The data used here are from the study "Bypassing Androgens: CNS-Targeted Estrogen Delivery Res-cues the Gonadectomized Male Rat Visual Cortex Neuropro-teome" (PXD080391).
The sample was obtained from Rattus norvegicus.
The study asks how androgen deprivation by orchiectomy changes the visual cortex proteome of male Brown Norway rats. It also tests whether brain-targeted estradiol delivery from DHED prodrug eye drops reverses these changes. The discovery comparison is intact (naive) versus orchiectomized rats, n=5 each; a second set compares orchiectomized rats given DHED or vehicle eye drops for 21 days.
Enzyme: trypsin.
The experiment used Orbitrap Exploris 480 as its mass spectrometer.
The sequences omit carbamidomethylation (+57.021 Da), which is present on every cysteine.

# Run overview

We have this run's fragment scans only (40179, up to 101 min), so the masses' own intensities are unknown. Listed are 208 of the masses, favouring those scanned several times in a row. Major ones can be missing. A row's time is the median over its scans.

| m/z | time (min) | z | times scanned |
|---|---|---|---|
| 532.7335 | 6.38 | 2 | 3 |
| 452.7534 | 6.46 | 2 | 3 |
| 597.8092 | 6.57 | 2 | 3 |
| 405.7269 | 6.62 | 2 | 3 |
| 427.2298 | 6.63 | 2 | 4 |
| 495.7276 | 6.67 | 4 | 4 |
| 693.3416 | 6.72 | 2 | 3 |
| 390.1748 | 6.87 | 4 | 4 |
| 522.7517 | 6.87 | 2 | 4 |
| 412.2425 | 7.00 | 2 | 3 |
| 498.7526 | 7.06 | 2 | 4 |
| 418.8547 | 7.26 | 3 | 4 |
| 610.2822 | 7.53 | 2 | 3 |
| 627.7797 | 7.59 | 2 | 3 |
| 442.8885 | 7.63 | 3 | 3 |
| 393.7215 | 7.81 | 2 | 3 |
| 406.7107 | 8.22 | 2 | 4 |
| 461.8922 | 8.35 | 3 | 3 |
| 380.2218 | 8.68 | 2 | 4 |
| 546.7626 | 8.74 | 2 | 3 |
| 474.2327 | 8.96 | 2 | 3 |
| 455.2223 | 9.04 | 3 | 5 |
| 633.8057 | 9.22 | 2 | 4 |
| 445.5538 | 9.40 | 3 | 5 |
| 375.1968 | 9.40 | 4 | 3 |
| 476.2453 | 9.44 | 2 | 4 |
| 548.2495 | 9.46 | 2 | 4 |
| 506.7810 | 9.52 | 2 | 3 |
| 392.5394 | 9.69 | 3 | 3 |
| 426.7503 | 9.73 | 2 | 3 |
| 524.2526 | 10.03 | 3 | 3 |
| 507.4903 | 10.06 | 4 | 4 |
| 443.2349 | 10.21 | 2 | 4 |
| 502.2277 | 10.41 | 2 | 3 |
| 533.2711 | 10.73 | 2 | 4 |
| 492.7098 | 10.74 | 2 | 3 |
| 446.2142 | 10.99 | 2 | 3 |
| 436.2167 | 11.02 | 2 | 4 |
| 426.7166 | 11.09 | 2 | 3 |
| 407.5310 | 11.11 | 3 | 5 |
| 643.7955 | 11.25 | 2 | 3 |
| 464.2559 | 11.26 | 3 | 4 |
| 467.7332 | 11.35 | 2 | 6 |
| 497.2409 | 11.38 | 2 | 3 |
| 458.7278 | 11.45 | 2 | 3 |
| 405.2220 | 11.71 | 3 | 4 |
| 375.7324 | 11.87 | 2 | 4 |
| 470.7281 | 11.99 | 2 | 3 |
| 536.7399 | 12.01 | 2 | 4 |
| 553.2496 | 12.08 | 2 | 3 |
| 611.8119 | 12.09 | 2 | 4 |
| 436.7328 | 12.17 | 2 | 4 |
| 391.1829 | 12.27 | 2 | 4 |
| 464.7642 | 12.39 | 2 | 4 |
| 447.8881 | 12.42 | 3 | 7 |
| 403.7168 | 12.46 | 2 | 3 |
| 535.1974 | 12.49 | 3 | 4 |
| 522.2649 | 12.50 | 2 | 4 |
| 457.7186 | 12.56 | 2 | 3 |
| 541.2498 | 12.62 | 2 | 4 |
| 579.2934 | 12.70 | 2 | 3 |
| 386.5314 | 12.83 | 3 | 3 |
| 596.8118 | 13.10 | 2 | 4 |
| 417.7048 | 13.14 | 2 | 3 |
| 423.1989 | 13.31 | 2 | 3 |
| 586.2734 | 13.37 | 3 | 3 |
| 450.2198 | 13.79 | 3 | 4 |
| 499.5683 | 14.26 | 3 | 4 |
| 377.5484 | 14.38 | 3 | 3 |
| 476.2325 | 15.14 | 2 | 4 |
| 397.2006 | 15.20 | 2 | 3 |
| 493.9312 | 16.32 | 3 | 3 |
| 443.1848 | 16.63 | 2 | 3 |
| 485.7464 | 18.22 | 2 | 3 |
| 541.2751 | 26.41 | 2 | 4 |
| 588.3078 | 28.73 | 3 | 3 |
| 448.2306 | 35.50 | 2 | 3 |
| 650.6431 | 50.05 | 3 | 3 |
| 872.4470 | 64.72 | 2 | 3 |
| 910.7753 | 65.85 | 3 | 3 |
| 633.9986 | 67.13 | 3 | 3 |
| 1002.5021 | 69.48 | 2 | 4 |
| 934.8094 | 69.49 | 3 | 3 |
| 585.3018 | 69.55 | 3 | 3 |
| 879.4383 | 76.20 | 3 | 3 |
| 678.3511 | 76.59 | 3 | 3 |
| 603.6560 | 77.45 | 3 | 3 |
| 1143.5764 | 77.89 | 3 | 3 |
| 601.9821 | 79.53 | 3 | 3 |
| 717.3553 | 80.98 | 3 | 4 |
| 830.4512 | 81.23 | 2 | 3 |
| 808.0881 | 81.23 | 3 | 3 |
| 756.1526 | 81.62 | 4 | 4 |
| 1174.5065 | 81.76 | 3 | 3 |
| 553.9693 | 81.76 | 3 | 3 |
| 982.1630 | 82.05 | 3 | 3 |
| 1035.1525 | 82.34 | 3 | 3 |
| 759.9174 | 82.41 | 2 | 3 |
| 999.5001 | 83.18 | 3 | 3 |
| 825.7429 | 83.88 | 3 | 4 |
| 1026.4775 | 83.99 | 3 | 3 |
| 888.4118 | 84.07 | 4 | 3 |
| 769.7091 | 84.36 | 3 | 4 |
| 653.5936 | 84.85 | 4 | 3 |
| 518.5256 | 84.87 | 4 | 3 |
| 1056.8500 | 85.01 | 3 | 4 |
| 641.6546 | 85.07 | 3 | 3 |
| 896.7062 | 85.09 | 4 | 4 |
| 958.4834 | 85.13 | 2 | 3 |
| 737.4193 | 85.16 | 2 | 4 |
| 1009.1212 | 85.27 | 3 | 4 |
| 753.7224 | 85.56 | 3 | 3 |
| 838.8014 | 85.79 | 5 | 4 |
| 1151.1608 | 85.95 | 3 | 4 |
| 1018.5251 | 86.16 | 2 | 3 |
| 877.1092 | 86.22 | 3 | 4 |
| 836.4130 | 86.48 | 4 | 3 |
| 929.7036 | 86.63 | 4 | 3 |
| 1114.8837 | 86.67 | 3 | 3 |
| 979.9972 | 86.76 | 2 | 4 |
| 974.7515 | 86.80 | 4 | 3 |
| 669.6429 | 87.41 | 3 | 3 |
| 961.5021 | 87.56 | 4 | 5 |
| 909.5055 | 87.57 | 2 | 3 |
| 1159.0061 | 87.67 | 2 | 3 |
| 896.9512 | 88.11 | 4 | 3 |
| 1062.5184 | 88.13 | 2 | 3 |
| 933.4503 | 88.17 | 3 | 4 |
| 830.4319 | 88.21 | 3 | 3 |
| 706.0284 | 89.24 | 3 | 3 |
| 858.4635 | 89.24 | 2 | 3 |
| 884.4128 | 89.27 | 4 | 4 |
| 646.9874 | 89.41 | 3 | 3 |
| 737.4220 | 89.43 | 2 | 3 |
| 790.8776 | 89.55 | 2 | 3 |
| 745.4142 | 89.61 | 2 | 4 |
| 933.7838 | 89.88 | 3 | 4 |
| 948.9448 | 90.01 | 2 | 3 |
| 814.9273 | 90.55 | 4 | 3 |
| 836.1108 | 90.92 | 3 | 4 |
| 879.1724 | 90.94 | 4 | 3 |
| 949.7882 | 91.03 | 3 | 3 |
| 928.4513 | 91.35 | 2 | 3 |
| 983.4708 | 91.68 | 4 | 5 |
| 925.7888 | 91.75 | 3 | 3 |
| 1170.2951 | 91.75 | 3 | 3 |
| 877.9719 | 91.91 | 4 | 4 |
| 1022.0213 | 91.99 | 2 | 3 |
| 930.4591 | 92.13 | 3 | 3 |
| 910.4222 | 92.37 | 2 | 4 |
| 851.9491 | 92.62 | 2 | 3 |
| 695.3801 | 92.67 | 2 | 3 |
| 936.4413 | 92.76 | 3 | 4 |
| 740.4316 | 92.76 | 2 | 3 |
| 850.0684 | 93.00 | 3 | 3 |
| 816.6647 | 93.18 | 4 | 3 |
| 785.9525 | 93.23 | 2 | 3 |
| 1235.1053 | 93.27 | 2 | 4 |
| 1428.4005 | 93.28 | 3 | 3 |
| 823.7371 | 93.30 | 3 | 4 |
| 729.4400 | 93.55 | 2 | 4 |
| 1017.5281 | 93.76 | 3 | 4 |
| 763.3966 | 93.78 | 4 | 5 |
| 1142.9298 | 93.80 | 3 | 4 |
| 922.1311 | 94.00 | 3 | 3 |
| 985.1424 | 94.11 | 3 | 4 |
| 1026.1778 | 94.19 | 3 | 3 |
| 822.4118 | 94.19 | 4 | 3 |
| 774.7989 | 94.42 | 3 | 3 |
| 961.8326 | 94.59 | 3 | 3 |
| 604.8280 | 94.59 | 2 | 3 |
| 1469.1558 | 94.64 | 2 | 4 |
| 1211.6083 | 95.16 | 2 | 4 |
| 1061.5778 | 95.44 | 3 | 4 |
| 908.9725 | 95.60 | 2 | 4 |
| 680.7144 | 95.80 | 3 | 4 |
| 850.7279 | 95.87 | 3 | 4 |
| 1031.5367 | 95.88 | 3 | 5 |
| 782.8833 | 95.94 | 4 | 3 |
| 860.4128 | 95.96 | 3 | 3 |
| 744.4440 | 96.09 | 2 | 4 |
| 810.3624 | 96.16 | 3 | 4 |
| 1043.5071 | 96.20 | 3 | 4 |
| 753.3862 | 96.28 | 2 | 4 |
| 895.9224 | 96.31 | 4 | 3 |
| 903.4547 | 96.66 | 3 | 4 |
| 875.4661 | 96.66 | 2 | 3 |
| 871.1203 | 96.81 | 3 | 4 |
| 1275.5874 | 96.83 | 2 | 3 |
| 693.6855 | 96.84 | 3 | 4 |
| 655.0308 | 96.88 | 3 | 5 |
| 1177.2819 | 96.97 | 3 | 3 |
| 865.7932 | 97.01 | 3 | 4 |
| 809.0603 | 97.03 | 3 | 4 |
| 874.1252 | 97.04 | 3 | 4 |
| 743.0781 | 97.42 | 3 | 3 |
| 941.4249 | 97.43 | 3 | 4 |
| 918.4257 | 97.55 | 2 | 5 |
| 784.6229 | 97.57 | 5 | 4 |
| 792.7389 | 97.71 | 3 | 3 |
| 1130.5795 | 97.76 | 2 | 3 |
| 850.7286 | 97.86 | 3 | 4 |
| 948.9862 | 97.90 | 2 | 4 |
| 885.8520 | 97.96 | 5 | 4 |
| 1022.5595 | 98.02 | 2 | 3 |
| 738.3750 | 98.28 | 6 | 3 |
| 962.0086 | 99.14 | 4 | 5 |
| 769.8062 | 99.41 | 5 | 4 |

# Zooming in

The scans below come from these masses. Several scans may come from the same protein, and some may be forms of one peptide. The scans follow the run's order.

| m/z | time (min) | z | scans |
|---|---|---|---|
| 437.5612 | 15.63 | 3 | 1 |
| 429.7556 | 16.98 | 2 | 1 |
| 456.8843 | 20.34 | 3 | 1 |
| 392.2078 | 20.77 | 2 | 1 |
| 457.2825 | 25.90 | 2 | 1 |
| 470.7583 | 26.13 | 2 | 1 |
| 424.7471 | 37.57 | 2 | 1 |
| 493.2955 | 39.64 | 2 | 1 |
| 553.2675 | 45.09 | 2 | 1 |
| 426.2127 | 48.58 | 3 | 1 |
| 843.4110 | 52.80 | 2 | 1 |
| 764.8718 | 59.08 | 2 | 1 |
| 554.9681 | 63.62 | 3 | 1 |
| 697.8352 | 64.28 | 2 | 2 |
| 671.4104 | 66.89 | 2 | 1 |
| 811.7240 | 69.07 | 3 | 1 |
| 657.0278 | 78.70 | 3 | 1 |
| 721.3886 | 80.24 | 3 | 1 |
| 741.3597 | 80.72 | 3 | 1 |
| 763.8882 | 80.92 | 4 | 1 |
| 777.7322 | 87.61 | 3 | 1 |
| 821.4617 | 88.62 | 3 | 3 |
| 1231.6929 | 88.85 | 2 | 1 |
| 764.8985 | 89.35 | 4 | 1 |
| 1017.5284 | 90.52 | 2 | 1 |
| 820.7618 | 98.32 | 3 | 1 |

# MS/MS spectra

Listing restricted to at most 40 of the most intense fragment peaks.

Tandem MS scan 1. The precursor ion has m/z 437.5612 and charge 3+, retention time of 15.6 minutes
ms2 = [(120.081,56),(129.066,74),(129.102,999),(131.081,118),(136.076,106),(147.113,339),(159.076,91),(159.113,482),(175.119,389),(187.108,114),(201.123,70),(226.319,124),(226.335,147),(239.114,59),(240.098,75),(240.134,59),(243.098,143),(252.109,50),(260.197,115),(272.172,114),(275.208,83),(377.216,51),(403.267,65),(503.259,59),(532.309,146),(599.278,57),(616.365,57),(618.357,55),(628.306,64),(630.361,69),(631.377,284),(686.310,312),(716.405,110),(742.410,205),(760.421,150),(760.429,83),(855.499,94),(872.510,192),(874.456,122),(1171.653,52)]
Peak labels:
  147.113 y1
  260.197 y2
  616.365 y5
  377.216 y6(2+)
  129.102 y1-H2O
Top candidate: KDAENHEVQLK
Estimated confidence: fairly confident, 90%
Protein: Nuclear migration protein nudC (Nudc, Q63525)

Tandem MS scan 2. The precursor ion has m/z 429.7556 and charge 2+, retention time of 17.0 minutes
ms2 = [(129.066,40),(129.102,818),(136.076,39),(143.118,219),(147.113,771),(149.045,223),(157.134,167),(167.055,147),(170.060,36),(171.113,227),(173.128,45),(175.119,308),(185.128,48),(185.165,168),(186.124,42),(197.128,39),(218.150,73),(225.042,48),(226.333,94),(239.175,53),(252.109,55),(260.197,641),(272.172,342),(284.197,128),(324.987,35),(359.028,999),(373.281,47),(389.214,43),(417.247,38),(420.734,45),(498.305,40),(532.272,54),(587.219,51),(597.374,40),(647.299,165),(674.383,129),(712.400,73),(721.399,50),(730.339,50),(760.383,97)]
Peak labels:
  147.113 y1
  712.400 b7
  129.102 y1-H2O
Top candidate: KEATPGKK
Estimated confidence: tentative, 40%
Next best: something else (tentative, 60%)
Protein: Tetratricopeptide repeat domain 23-like (Ttc23l, A0A0G2JYJ8), if the peptide is right

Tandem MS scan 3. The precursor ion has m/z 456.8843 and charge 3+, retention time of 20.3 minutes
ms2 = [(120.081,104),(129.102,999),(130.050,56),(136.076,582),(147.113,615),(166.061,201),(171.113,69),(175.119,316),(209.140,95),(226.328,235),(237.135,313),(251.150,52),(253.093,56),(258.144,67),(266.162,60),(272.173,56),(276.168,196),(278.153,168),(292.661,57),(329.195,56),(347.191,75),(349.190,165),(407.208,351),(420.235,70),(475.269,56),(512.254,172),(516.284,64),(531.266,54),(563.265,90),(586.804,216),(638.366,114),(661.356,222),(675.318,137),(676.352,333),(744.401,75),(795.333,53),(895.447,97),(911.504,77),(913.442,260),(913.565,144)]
Peak labels:
  147.113 y1
  129.102 y1-H2O
  258.144 y2-NH3
Top candidate: NPSELDTEHAQK
Estimated confidence: tentative, 60%
Next best: something else (tentative, 40%)
Protein: Distrobrevin binding protein 1, isoform CRA_c (Dtnbp1, A6J727), if the peptide is right

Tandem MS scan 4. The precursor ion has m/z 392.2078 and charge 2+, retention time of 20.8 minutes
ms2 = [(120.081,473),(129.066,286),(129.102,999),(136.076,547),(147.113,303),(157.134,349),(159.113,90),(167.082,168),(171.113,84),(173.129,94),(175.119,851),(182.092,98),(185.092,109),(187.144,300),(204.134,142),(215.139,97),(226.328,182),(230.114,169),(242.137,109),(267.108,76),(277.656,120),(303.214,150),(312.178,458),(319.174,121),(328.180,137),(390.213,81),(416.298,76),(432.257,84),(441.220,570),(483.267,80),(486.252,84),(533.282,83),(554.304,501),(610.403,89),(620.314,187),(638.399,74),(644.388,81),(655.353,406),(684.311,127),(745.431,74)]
Peak labels:
  175.119 y1
  312.178 y2
  441.220 y3
  554.304 y4
  277.656 y4(2+)
  655.353 y5
  328.180 y5(2+)
  129.066 b2
  230.114 b3
  319.174 y5-H2O(2+)
Top candidate: GATLQ[+0.9840]HR
Estimated confidence: confident, 99%
Protein: Autophagy related 2B (Atg2b, F1MAF8)

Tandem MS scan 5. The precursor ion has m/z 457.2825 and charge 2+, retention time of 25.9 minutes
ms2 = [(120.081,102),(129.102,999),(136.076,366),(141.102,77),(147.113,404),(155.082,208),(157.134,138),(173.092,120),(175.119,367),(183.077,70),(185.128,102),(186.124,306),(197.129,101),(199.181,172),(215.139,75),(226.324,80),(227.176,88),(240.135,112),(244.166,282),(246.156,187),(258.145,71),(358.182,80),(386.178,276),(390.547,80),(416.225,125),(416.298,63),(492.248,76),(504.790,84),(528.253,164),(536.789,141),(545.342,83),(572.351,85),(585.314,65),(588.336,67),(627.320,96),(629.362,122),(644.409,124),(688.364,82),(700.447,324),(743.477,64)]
Peak labels:
  147.113 y1
  416.298 y3
  700.447 y6
  129.102 y1-H2O
  186.124 a2
Top candidate: NVGLNLRK
Estimated confidence: fairly confident, 90%
Protein: Protein-tyrosine kinase 2-beta (Ptk2b, P70600)

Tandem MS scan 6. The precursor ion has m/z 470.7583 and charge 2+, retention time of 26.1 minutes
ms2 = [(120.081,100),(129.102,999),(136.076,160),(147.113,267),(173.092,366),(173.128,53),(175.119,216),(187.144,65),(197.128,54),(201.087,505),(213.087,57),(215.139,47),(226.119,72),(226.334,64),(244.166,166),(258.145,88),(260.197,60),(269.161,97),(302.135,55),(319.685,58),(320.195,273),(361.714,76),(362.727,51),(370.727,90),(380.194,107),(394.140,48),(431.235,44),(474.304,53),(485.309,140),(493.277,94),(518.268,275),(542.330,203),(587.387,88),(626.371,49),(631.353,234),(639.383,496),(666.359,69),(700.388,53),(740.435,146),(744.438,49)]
Peak labels:
  147.113 y1
  260.197 y2
  485.309 y4
  542.330 y5
  639.383 y6
  320.195 y6(2+)
  740.435 y7
  201.087 b2
  302.135 b3
  129.102 y1-H2O
  361.714 y7-H2O(2+)
  173.092 a2
  226.119 int. PQ
  380.194 int. PGPQ
  493.277 int. PGPQI
Top candidate: AETPGPQIK
Estimated confidence: confident, 99%
Protein: Nuclear migration protein nudC (Nudc, Q63525)

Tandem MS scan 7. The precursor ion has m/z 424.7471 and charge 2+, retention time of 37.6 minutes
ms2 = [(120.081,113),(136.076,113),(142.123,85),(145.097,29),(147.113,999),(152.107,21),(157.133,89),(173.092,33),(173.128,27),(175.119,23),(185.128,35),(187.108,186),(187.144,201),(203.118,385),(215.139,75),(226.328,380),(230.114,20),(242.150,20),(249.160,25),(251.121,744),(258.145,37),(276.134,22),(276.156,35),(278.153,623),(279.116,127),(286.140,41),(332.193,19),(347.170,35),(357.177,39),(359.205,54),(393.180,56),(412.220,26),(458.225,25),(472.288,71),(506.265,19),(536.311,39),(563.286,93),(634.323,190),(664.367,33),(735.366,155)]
Peak labels:
  147.113 y1
  276.156 y2
  536.311 y4
  664.367 y5
  185.128 b2
  258.145 y2-H2O
  359.205 y6-H2O(2+)
  157.133 a2
  347.170 int. AQF
  120.081 imm. F
Top candidate: LAQFIEK
Estimated confidence: doubtful, 35%
Next best: something else (leaning, 65%)
Protein: 4a-hydroxytetrahydrobiopterin dehydratase (Pcbd2, A0ABK0L775), if the peptide is right

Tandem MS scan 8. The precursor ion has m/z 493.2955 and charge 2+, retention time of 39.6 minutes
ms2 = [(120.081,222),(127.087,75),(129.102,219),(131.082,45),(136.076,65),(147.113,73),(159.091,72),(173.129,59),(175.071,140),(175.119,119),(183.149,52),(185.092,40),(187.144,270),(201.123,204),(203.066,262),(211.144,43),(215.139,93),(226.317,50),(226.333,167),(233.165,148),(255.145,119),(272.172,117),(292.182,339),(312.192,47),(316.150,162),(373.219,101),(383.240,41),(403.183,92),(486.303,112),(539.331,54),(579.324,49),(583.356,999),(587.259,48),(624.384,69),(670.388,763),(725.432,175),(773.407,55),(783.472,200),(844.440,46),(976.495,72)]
Peak labels:
  147.113 y1
  383.240 y3
  624.384 y6
  725.432 y7
  129.102 y1-H2O
  233.165 a2
  120.081 imm. F
Top candidate: LFTGLAHVK
Estimated confidence: fairly confident, 90%
Protein: Lambda-crystallin homolog (Cryl1, Q811X6)
Probable co-eluting peptide: SDISPLTPR [z=2] - y1 175.119, b2 203.066, y2 272.172, b3 316.150, y3 373.219, b4 403.183, y4 486.303, y5 583.356, y6 670.388, y7 783.472

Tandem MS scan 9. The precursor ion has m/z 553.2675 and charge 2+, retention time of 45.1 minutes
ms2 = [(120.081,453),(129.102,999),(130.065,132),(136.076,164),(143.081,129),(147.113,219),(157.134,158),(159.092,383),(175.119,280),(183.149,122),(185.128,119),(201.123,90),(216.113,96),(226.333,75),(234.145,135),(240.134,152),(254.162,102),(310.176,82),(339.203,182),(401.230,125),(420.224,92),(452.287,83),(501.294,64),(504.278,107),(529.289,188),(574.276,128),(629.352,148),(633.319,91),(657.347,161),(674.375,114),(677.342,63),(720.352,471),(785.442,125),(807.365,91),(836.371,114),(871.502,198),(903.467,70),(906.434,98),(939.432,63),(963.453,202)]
Peak labels:
  175.119 y1
  504.278 y4
  633.319 y5
  720.352 y6
  906.434 y7
  963.453 y8
  143.081 b2
  159.092 imm. W
Top candidate: AAGWSELSER
Estimated confidence: confident, 99%
Protein: 4a-hydroxytetrahydrobiopterin dehydratase (Pcbd2, A0ABK0L775)
Probable co-eluting peptide: RPFQQKPLQLWSK [z=3] - y1 147.113, y2 234.145, b2 254.162, b3 401.230, y3 420.224, b4 529.289, b5 657.347, b6 785.442, y7 871.502

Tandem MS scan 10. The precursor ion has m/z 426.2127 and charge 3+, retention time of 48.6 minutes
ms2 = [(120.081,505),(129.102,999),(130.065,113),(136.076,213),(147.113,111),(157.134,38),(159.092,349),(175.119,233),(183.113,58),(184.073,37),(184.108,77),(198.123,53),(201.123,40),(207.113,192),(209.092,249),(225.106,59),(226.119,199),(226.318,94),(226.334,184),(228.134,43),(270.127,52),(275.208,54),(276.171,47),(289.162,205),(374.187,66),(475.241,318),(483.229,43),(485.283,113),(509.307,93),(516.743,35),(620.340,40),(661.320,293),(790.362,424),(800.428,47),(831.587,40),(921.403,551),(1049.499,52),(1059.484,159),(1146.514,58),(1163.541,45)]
Peak labels:
  175.119 y1
  289.162 y2
  475.241 y3
  661.320 y4
  790.362 y5
  921.403 y6
  1049.499 y7
  1163.541 y8
  228.134 b2
  516.743 y7-NH3(2+)
  1146.514 y8-NH3
  374.187 int. NKM
  159.092 imm. W
Top candidate: INKMEWWNR
Estimated confidence: confident, 99%
Protein: Nuclear migration protein nudC (Nudc, Q63525)

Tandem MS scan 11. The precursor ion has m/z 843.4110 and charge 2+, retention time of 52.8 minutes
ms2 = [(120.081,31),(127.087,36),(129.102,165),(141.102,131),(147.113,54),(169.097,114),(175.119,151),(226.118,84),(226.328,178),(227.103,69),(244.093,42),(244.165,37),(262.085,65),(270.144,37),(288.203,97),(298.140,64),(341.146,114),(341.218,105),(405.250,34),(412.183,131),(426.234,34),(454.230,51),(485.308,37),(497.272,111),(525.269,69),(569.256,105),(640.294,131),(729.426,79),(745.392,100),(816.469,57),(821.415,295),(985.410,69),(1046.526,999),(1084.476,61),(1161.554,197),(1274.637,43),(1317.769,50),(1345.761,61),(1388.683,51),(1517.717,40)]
Peak labels:
  175.119 y1
  288.203 y2
  821.415 y7
  1046.526 y9
  1161.554 y10
  1274.637 y11
  1388.683 y12
  1517.717 y13
  169.097 b2
  298.140 b3
  412.183 b4
  525.269 b5
  640.294 b6
  141.102 a2
  270.144 a3
  497.272 a5
  226.118 int. PQ
  227.103 int. PE
  244.093 int. EN
  341.146 int. PEN
  454.230 int. PENI
  569.256 int. PENID
Top candidate: APENIDPQPGSYEIR
Estimated confidence: confident, 99%
Protein: Heme-binding protein 2 (Hebp2, A6JPA3)

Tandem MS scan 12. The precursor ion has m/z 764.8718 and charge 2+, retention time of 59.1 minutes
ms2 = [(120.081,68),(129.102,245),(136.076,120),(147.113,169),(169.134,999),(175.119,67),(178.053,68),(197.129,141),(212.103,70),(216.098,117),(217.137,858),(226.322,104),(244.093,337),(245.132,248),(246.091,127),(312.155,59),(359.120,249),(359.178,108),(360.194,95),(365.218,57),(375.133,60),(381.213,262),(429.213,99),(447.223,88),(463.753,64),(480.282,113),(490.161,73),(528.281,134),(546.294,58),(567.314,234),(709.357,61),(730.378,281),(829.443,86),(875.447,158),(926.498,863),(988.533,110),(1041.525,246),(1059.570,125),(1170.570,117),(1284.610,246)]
Peak labels:
  147.113 y1
  381.213 y3
  480.282 y4
  567.314 y5
  730.378 y6
  829.443 y7
  926.498 y8
  463.753 y8(2+)
  1041.525 y9
  1170.570 y10
  1284.610 y11
  245.132 b2
  359.178 b3
  129.102 y1-H2O
  217.137 a2
  169.134 int. PV-CO
  197.129 int. PV
  216.098 int. NE-CO
  244.093 int. NE
  246.091 int. MN
  312.155 int. DPV
  359.120 int. NED
  360.194 int. PVY
  375.133 int. MNE
  447.223 int. PVYS
  490.161 int. MNED
  546.294 int. PVYSV
  709.357 int. PVYSVY
  136.076 imm. Y
Top candidate: LMNEDPVYSVYAK
Estimated confidence: confident, 99%
Protein: RCG55706 (Stam, A0A0G2K9W6)

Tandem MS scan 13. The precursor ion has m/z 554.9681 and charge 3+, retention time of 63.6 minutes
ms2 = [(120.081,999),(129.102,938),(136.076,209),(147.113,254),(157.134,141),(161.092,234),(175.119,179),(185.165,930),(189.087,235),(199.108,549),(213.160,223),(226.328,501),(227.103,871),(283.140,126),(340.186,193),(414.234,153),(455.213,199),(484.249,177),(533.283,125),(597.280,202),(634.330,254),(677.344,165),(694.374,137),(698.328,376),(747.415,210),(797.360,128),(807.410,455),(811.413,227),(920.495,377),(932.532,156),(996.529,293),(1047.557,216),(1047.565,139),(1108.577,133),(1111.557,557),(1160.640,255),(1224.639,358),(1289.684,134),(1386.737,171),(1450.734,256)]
Peak labels:
  147.113 y1
  597.280 b11(2+)
  129.102 y1-H2O
Top candidate: KPSHKSCEAAPLLPK
Estimated confidence: tentative, 60%
Next best: something else (tentative, 40%)
Protein: Immunity-related GTPase family M protein (Irgm, Q6AYC2), if the peptide is right

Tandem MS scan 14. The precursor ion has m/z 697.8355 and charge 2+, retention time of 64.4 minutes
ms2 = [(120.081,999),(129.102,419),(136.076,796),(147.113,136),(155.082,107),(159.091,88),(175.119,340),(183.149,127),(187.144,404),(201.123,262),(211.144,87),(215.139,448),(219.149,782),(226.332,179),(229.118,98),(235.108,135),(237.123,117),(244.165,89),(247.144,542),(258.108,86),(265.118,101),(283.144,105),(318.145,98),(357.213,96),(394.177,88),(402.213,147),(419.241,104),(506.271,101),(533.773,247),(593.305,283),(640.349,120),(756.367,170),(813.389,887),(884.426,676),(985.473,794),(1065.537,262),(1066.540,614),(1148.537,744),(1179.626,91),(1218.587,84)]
Peak labels:
  175.119 y1
  419.241 y3
  506.271 y4
  593.305 y5
  756.367 y6
  813.389 y7
  884.426 y8
  985.473 y9
  1148.537 y10
  247.144 b2
  402.213 y3-NH3
  219.149 a2
  237.123 int. YT-CO
  265.118 int. YT
  120.081 imm. F
  136.076 imm. Y
Top candidate: VFYTAGYSSPFR
Estimated confidence: fairly confident, 90%
Protein: Heme-binding protein 2 (Hebp2, A6JPA3)

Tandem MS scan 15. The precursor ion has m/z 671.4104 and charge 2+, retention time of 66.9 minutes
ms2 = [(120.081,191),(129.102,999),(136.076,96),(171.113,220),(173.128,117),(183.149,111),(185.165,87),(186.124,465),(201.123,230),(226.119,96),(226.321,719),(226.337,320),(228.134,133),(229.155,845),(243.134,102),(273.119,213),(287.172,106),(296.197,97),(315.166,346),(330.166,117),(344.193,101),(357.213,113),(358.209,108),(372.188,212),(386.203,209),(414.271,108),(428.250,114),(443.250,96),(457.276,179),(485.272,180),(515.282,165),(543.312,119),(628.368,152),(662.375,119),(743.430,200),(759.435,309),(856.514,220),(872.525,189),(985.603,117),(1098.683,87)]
Peak labels:
  662.375 y6
  759.435 y7
  872.525 y8
  985.603 y9
  1098.683 y10
  357.213 b3
  428.250 y8-NH3(2+)
  226.119 b2-H2O
Top candidate: DKLILPSIISSR
Estimated confidence: fairly confident, 85%
Next best: something else (doubtful, 15%)
Protein: Methanethiol oxidase (Selenbp1, Q8VIF7)
Probable co-eluting peptide: LGGSAVISLEGKPL [z=2] - b2 171.113, b3 228.134, y2 229.155, b4 315.166, b5 386.203, y4 414.271, b6 485.272, y5 543.312, y7 743.430, y8 856.514

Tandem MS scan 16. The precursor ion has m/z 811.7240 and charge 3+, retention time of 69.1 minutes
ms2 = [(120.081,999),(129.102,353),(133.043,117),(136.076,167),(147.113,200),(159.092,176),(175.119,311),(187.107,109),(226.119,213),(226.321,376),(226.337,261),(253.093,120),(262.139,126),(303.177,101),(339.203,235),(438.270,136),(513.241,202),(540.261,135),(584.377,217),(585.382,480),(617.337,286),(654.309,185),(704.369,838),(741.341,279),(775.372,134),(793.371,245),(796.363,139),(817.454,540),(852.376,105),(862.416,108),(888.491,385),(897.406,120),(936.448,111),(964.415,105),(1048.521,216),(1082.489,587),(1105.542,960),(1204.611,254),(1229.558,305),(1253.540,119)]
Peak labels:
  175.119 y1
  303.177 y2
  617.337 y5
  704.369 y6
  817.454 y7
  888.491 y8
  1048.521 y9
  1105.542 y10
  1204.611 y11
  513.241 b4
  796.363 b7
  897.406 b8
  1082.489 b10
  1229.558 b11
  253.093 int. HD
  120.081 imm. F
  133.043 imm. C(cam)
Top candidate: FLHDPDATQGFVGCALSSNIQR
Estimated confidence: confident, 99%
Protein: Methanethiol oxidase (Selenbp1, Q8VIF7)

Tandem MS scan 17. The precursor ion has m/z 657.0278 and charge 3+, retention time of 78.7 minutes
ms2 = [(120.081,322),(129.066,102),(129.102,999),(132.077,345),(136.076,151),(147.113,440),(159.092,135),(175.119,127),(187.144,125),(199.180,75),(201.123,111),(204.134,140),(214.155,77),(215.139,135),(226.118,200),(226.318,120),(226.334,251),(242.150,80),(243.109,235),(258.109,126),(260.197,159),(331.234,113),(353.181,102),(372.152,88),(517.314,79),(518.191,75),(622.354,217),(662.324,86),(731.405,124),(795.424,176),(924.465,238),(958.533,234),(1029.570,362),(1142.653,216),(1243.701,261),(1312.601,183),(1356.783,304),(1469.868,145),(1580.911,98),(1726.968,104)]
Peak labels:
  147.113 y1
  204.134 y2
  731.405 y6
  958.533 y8
  1029.570 y9
  1142.653 y10
  1243.701 y11
  622.354 y11(2+)
  1356.783 y12
  1469.868 y13
  1726.968 y15
  243.109 b2
  372.152 b3
  129.102 y1-H2O
  1580.911 y14-NH3
Top candidate: NQEQLLTLANILREEGK
Estimated confidence: confident, 99%
Protein: Heme-binding protein 2 (Hebp2, A6JPA3)

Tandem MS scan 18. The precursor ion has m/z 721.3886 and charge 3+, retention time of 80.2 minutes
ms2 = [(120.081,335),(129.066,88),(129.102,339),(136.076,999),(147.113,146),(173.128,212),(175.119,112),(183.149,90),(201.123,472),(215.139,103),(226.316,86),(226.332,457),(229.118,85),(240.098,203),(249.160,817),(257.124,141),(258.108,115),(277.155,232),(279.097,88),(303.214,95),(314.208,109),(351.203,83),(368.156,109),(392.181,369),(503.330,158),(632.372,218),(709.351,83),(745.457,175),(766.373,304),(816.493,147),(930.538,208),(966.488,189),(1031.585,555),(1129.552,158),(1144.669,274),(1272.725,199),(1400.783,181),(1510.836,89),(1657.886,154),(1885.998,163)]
Peak labels:
  147.113 y1
  303.214 y2
  503.330 y4
  632.372 y5
  745.457 y6
  816.493 y7
  930.538 y8
  1031.585 y9
  1144.669 y10
  1272.725 y11
  1400.783 y12
  1657.886 y14
  1885.998 y16
  277.155 b2
  392.181 b3
  129.102 y1-H2O
  1510.836 y13-H2O
  249.160 a2
  173.128 int. SI-CO
  201.123 int. SI
  215.139 int. IT
  229.118 int. DI
  240.098 int. EQ-H2O
  257.124 int. QQ
  258.108 int. EQ
  279.097 int. YD
  136.076 imm. Y
Top candidate: LYDIEQQQITNALESIRK
Estimated confidence: confident, 99%
Protein: Lambda-crystallin homolog (Cryl1, Q811X6)

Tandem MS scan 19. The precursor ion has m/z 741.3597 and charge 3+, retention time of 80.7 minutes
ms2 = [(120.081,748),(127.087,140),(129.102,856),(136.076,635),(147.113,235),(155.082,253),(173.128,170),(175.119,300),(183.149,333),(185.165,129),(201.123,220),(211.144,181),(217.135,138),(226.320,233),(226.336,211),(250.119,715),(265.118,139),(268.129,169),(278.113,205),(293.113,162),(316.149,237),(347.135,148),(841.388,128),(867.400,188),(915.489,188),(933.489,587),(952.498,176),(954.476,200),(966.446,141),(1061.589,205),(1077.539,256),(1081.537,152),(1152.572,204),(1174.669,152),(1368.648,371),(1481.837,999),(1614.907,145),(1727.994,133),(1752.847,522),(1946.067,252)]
Peak labels:
  175.119 y1
  952.498 y7
  1081.537 y8
  1152.572 y9
  1368.648 y11
  1752.847 y15
  316.149 int. VSE
  120.081 imm. F
Top candidate: DSGPLPSTVSEAEFEEIMKR
Estimated confidence: fairly confident, 90%
Protein: Cleavage and polyadenylation specificity factor subunit 7 (Cpsf7, Q5XI29)
Probable co-eluting peptide: NYSMIVNNLLKPISVESSSK [z=3] - y1 147.113, b2 278.113, y9 933.489, y10 1061.589, y11 1174.669, y15 1614.907, y16 1727.994, y18 1946.067

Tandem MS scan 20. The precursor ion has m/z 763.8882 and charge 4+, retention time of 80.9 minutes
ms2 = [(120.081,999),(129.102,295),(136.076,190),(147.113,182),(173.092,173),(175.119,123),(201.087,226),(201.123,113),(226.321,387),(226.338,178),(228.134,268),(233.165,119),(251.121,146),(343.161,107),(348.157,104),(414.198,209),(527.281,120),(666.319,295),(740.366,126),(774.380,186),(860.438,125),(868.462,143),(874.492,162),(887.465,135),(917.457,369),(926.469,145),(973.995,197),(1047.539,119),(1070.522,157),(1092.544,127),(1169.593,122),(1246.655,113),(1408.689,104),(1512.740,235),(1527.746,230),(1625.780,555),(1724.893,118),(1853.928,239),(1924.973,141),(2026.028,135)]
Peak labels:
  175.119 y1
  740.366 y6
  868.462 y7
  1070.522 y9
  1169.593 y10
  1512.740 y13
  1724.893 y15
  1853.928 y16
  1924.973 y17
  2026.028 y18
  666.319 b6
  926.469 b8
  1408.689 y12-NH3
  343.161 int. IND
  120.081 imm. F
Top candidate: HINDSVFLTTAEVISQQVSDKHLEEGR
Estimated confidence: fairly confident, 90%
Protein: NADP-dependent malic enzyme (Me1, P13697)

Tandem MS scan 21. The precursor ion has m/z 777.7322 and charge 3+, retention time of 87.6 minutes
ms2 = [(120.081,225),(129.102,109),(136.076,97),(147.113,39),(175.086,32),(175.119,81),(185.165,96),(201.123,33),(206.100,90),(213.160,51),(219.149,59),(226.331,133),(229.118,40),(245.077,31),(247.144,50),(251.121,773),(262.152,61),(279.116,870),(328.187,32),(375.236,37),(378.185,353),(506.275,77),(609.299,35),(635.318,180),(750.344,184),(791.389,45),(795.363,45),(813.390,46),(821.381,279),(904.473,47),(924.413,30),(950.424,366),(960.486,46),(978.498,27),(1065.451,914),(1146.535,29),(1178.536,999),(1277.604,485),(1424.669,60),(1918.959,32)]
Peak labels:
  147.113 y1
  791.389 y7
  904.473 y8
  813.390 b7
  129.102 y1-H2O
  120.081 imm. F
Top candidate: HINDSVFLTTAEVISQQVSDK
Estimated confidence: fairly confident, 90%
Protein: NADP-dependent malic enzyme (Me1, P13697)
Probable co-eluting peptide: MFVLDEADEMLSR [z=2] - y1 175.119, y2 262.152, b2 279.116, y3 375.236, b3 378.185, y4 506.275, y5 635.318, y6 750.344, y7 821.381, y8 950.424, y9 1065.451, y10 1178.536, y11 1277.604, y12 1424.669

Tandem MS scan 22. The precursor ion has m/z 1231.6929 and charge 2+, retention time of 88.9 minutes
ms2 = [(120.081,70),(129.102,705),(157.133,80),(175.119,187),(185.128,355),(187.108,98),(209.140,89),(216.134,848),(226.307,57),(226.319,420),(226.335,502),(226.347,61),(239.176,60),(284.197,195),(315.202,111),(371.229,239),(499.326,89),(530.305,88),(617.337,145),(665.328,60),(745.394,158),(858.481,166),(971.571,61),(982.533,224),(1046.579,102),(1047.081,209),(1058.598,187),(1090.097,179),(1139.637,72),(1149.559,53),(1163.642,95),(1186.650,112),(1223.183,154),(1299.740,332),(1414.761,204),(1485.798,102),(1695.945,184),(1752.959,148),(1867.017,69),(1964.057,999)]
Peak labels:
  175.119 y1
  530.305 y5
  617.337 y6
  745.394 y7
  858.481 y8
  971.571 y9
  1058.598 y10
  1186.650 y11
  1299.740 y12
  1414.761 y13
  1485.798 y14
  1695.945 y16
  1752.959 y17
  1867.017 y18
  1964.057 y19
  982.533 y19(2+)
  1046.579 y20(2+)
  1090.097 y21(2+)
  1139.637 y22(2+)
  185.128 b2
  284.197 b3
  371.229 b4
  499.326 b5
  1163.642 b12
  157.133 a2
  1223.183 p-NH3(2+)
  187.108 int. VS
  216.134 int. SK
  315.202 int. VSK
  1047.081 y20(2+) iso1
Top candidate: IAVSKPNGPLADLQSLLQSGAQVR
Estimated confidence: confident, 99%
Protein: 5'-3' exonuclease PLD3 (Pld3, Q5FVH2)

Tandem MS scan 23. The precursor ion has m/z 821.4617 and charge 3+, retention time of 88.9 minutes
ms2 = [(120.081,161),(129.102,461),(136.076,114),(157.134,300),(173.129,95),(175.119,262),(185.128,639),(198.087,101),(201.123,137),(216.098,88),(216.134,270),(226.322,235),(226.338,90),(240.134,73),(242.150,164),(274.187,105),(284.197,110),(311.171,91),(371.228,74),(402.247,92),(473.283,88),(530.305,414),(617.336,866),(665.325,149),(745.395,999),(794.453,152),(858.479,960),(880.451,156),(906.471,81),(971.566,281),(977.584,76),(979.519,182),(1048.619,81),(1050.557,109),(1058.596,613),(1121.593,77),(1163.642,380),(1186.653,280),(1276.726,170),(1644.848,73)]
Same neutral mass as scan 22, in a different charge state and at about the same time. The peaks in common include that scan's y1, y5, y6, y7, y8, y9, y10 and y11.
Peak labels:
  175.119 y1
  274.187 y2
  402.247 y3
  473.283 y4
  530.305 y5
  617.336 y6
  745.395 y7
  858.479 y8
  971.566 y9
  1058.596 y10
  1186.653 y11
  185.128 b2
  284.197 b3
  371.228 b4
  977.584 b10
  1048.619 b11
  1163.642 b12
  1276.726 b13
  157.134 a2
  173.129 int. SL-CO
  198.087 int. QS-H2O
  201.123 int. SL
  216.098 int. QS
  216.134 int. SK
  242.150 int. LQ
Top candidate: IAVSKPNGPLADLQSLLQSGAQVR
Estimated confidence: confident, 99%
Protein: 5'-3' exonuclease PLD3 (Pld3, Q5FVH2)

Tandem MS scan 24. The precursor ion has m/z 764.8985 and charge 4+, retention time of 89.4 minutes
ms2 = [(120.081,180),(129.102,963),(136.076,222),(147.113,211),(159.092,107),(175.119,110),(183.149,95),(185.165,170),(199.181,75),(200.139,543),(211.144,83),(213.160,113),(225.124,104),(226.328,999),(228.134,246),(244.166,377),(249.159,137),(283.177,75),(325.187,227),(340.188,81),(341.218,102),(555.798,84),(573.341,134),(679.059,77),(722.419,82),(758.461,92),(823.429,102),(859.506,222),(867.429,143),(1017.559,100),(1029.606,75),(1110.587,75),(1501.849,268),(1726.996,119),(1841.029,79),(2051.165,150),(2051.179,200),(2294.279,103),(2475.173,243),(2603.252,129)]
Peak labels:
  147.113 y1
  823.429 y13(2+)
  2475.173 y22
  2603.252 y23
  228.134 b2
  341.218 b3
  129.102 y1-H2O
  200.139 a2
  283.177 int. KPG
  120.081 imm. F
Top candidate: NLILKPGGSLDGMDMLQNFLQREPNQK
Estimated confidence: tentative, 60%
Next best: something else (tentative, 40%)
Protein: Neurolysin, mitochondrial (Nln, P42676), if the peptide is right

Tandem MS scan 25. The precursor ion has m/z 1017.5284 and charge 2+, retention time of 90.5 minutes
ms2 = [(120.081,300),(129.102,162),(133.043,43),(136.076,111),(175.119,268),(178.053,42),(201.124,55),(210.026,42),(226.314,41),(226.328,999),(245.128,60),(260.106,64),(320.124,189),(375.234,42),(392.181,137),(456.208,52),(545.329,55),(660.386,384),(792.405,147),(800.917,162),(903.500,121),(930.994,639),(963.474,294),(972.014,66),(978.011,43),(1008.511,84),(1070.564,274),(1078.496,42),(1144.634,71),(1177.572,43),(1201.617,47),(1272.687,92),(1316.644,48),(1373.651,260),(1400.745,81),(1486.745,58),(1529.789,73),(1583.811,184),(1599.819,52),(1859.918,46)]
Against scan 18, this peptide measures about 128.10 Da lighter. The peaks in common include scan 18's b3. Moved by the same mass: scan 18's y4 to 375.234 (y3 here), y11 to 1144.634 (y10 here), y12 to 1272.687 (y11 here), y14 to 1529.789 (y13 here).
Peak labels:
  175.119 y1
  375.234 y3
  1144.634 y10
  1272.687 y11
  1400.745 y12
  1529.789 y13
  392.181 b3
  136.076 imm. Y
Top candidate: LYDIEQQQITNALESIR
Estimated confidence: confident, 99%
Protein: Lambda-crystallin homolog (Cryl1, Q811X6)
Probable co-eluting peptide: GDFIPGLRVDGMDILCVR [z=2] - b3 320.124, y5 660.386, y8 963.474, b10 1070.564, y9 1078.496, y10 1177.572, b13 1373.651, b15 1599.819

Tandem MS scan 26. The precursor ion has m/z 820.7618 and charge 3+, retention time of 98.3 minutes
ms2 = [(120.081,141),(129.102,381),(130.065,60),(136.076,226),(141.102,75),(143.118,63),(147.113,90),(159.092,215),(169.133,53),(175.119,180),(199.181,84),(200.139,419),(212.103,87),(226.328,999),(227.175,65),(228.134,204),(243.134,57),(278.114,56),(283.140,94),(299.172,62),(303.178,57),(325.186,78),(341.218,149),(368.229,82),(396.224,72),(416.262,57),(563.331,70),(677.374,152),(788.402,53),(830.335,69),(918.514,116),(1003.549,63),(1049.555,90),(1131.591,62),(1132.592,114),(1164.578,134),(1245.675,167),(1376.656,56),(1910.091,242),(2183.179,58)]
Peak labels:
  175.119 y1
  303.178 y2
  416.262 y3
  563.331 y4
  677.374 y5
  918.514 y7
  1049.555 y8
  1164.578 y9
  228.134 b2
  341.218 b3
  788.402 y6-NH3
  200.139 a2
  212.103 int. PGG
  120.081 imm. F
Top candidate: NLILKPGGSLDGMDMLQNFLQR
Estimated confidence: fairly confident, 90%
Protein: Neurolysin, mitochondrial (Nln, P42676)

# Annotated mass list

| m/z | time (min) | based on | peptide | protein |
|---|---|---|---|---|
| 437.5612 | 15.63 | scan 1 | KDAENHEVQLK | Nudc |
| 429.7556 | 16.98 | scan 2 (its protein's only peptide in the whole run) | KEATPGKK (only a guess) | Ttc23l, if the peptide is right (rests on one peptide) |
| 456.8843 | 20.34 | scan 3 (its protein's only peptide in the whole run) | NPSELDTEHAQK (uncertain) | Dtnbp1, if the peptide is right (rests on one peptide) |
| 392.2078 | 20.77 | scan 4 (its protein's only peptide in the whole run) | GATLQ[+0.9840]HR | Atg2b (rests on one peptide) |
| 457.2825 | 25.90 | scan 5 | NVGLNLRK | Ptk2b |
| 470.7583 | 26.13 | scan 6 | AETPGPQIK | Nudc |
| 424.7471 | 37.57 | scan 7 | LAQFIEK (only a guess) | Pcbd2, if the peptide is right |
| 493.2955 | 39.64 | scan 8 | LFTGLAHVK | Cryl1 |
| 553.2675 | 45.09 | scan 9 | AAGWSELSER | Pcbd2 |
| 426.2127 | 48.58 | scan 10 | INKMEWWNR | Nudc |
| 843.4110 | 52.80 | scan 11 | APENIDPQPGSYEIR | Hebp2 |
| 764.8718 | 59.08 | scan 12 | LMNEDPVYSVYAK | Stam |
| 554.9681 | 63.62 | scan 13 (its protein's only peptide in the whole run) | KPSHKSCEAAPLLPK (uncertain) | Irgm, if the peptide is right (rests on one peptide) |
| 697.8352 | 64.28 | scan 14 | VFYTAGYSSPFR | Hebp2 |
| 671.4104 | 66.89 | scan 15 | DKLILPSIISSR | Selenbp1 |
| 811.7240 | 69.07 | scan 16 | FLHDPDATQGFVGCALSSNIQR | Selenbp1 |
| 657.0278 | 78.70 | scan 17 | NQEQLLTLANILREEGK | Hebp2 |
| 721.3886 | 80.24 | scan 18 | LYDIEQQQITNALESIRK | Cryl1 |
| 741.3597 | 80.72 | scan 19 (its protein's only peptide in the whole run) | DSGPLPSTVSEAEFEEIMKR | Cpsf7 (rests on one peptide) |
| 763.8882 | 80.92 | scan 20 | HINDSVFLTTAEVISQQVSDKHLEEGR | Me1 |
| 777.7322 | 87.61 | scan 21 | HINDSVFLTTAEVISQQVSDK | Me1 |
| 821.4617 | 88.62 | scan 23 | IAVSKPNGPLADLQSLLQSGAQVR | Pld3 |
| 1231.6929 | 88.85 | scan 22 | IAVSKPNGPLADLQSLLQSGAQVR | Pld3 |
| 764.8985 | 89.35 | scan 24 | NLILKPGGSLDGMDMLQNFLQREPNQK (uncertain) | Nln, if the peptide is right |
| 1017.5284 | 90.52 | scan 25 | LYDIEQQQITNALESIR | Cryl1 |
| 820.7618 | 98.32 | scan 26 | NLILKPGGSLDGMDMLQNFLQR | Nln |

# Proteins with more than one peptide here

- Scans 1, 6 and 10: 3 peptides of Nuclear migration protein nudC (Nudc, Q63525). These scans cover residues 97-105, 123-133 and 249-257 of its 332 residues.
- Scans 8, 18 and 25: 3 peptides of Lambda-crystallin homolog (Cryl1, Q811X6). These scans cover residues 34-51 and 131-139 of its 319 residues.
- Scans 11, 14 and 17: 3 peptides of Heme-binding protein 2 (Hebp2, A6JPA3). These scans cover residues 25-39, 149-165 and 171-182 of its 203 residues.
- Scans 15 and 16: 2 peptides of Methanethiol oxidase (Selenbp1, Q8VIF7). These scans cover residues 92-103 and 255-276 of its 472 residues.
- Scans 20 and 21: 2 peptides of NADP-dependent malic enzyme (Me1, P13697). These scans cover residues 472-498 of its 572 residues.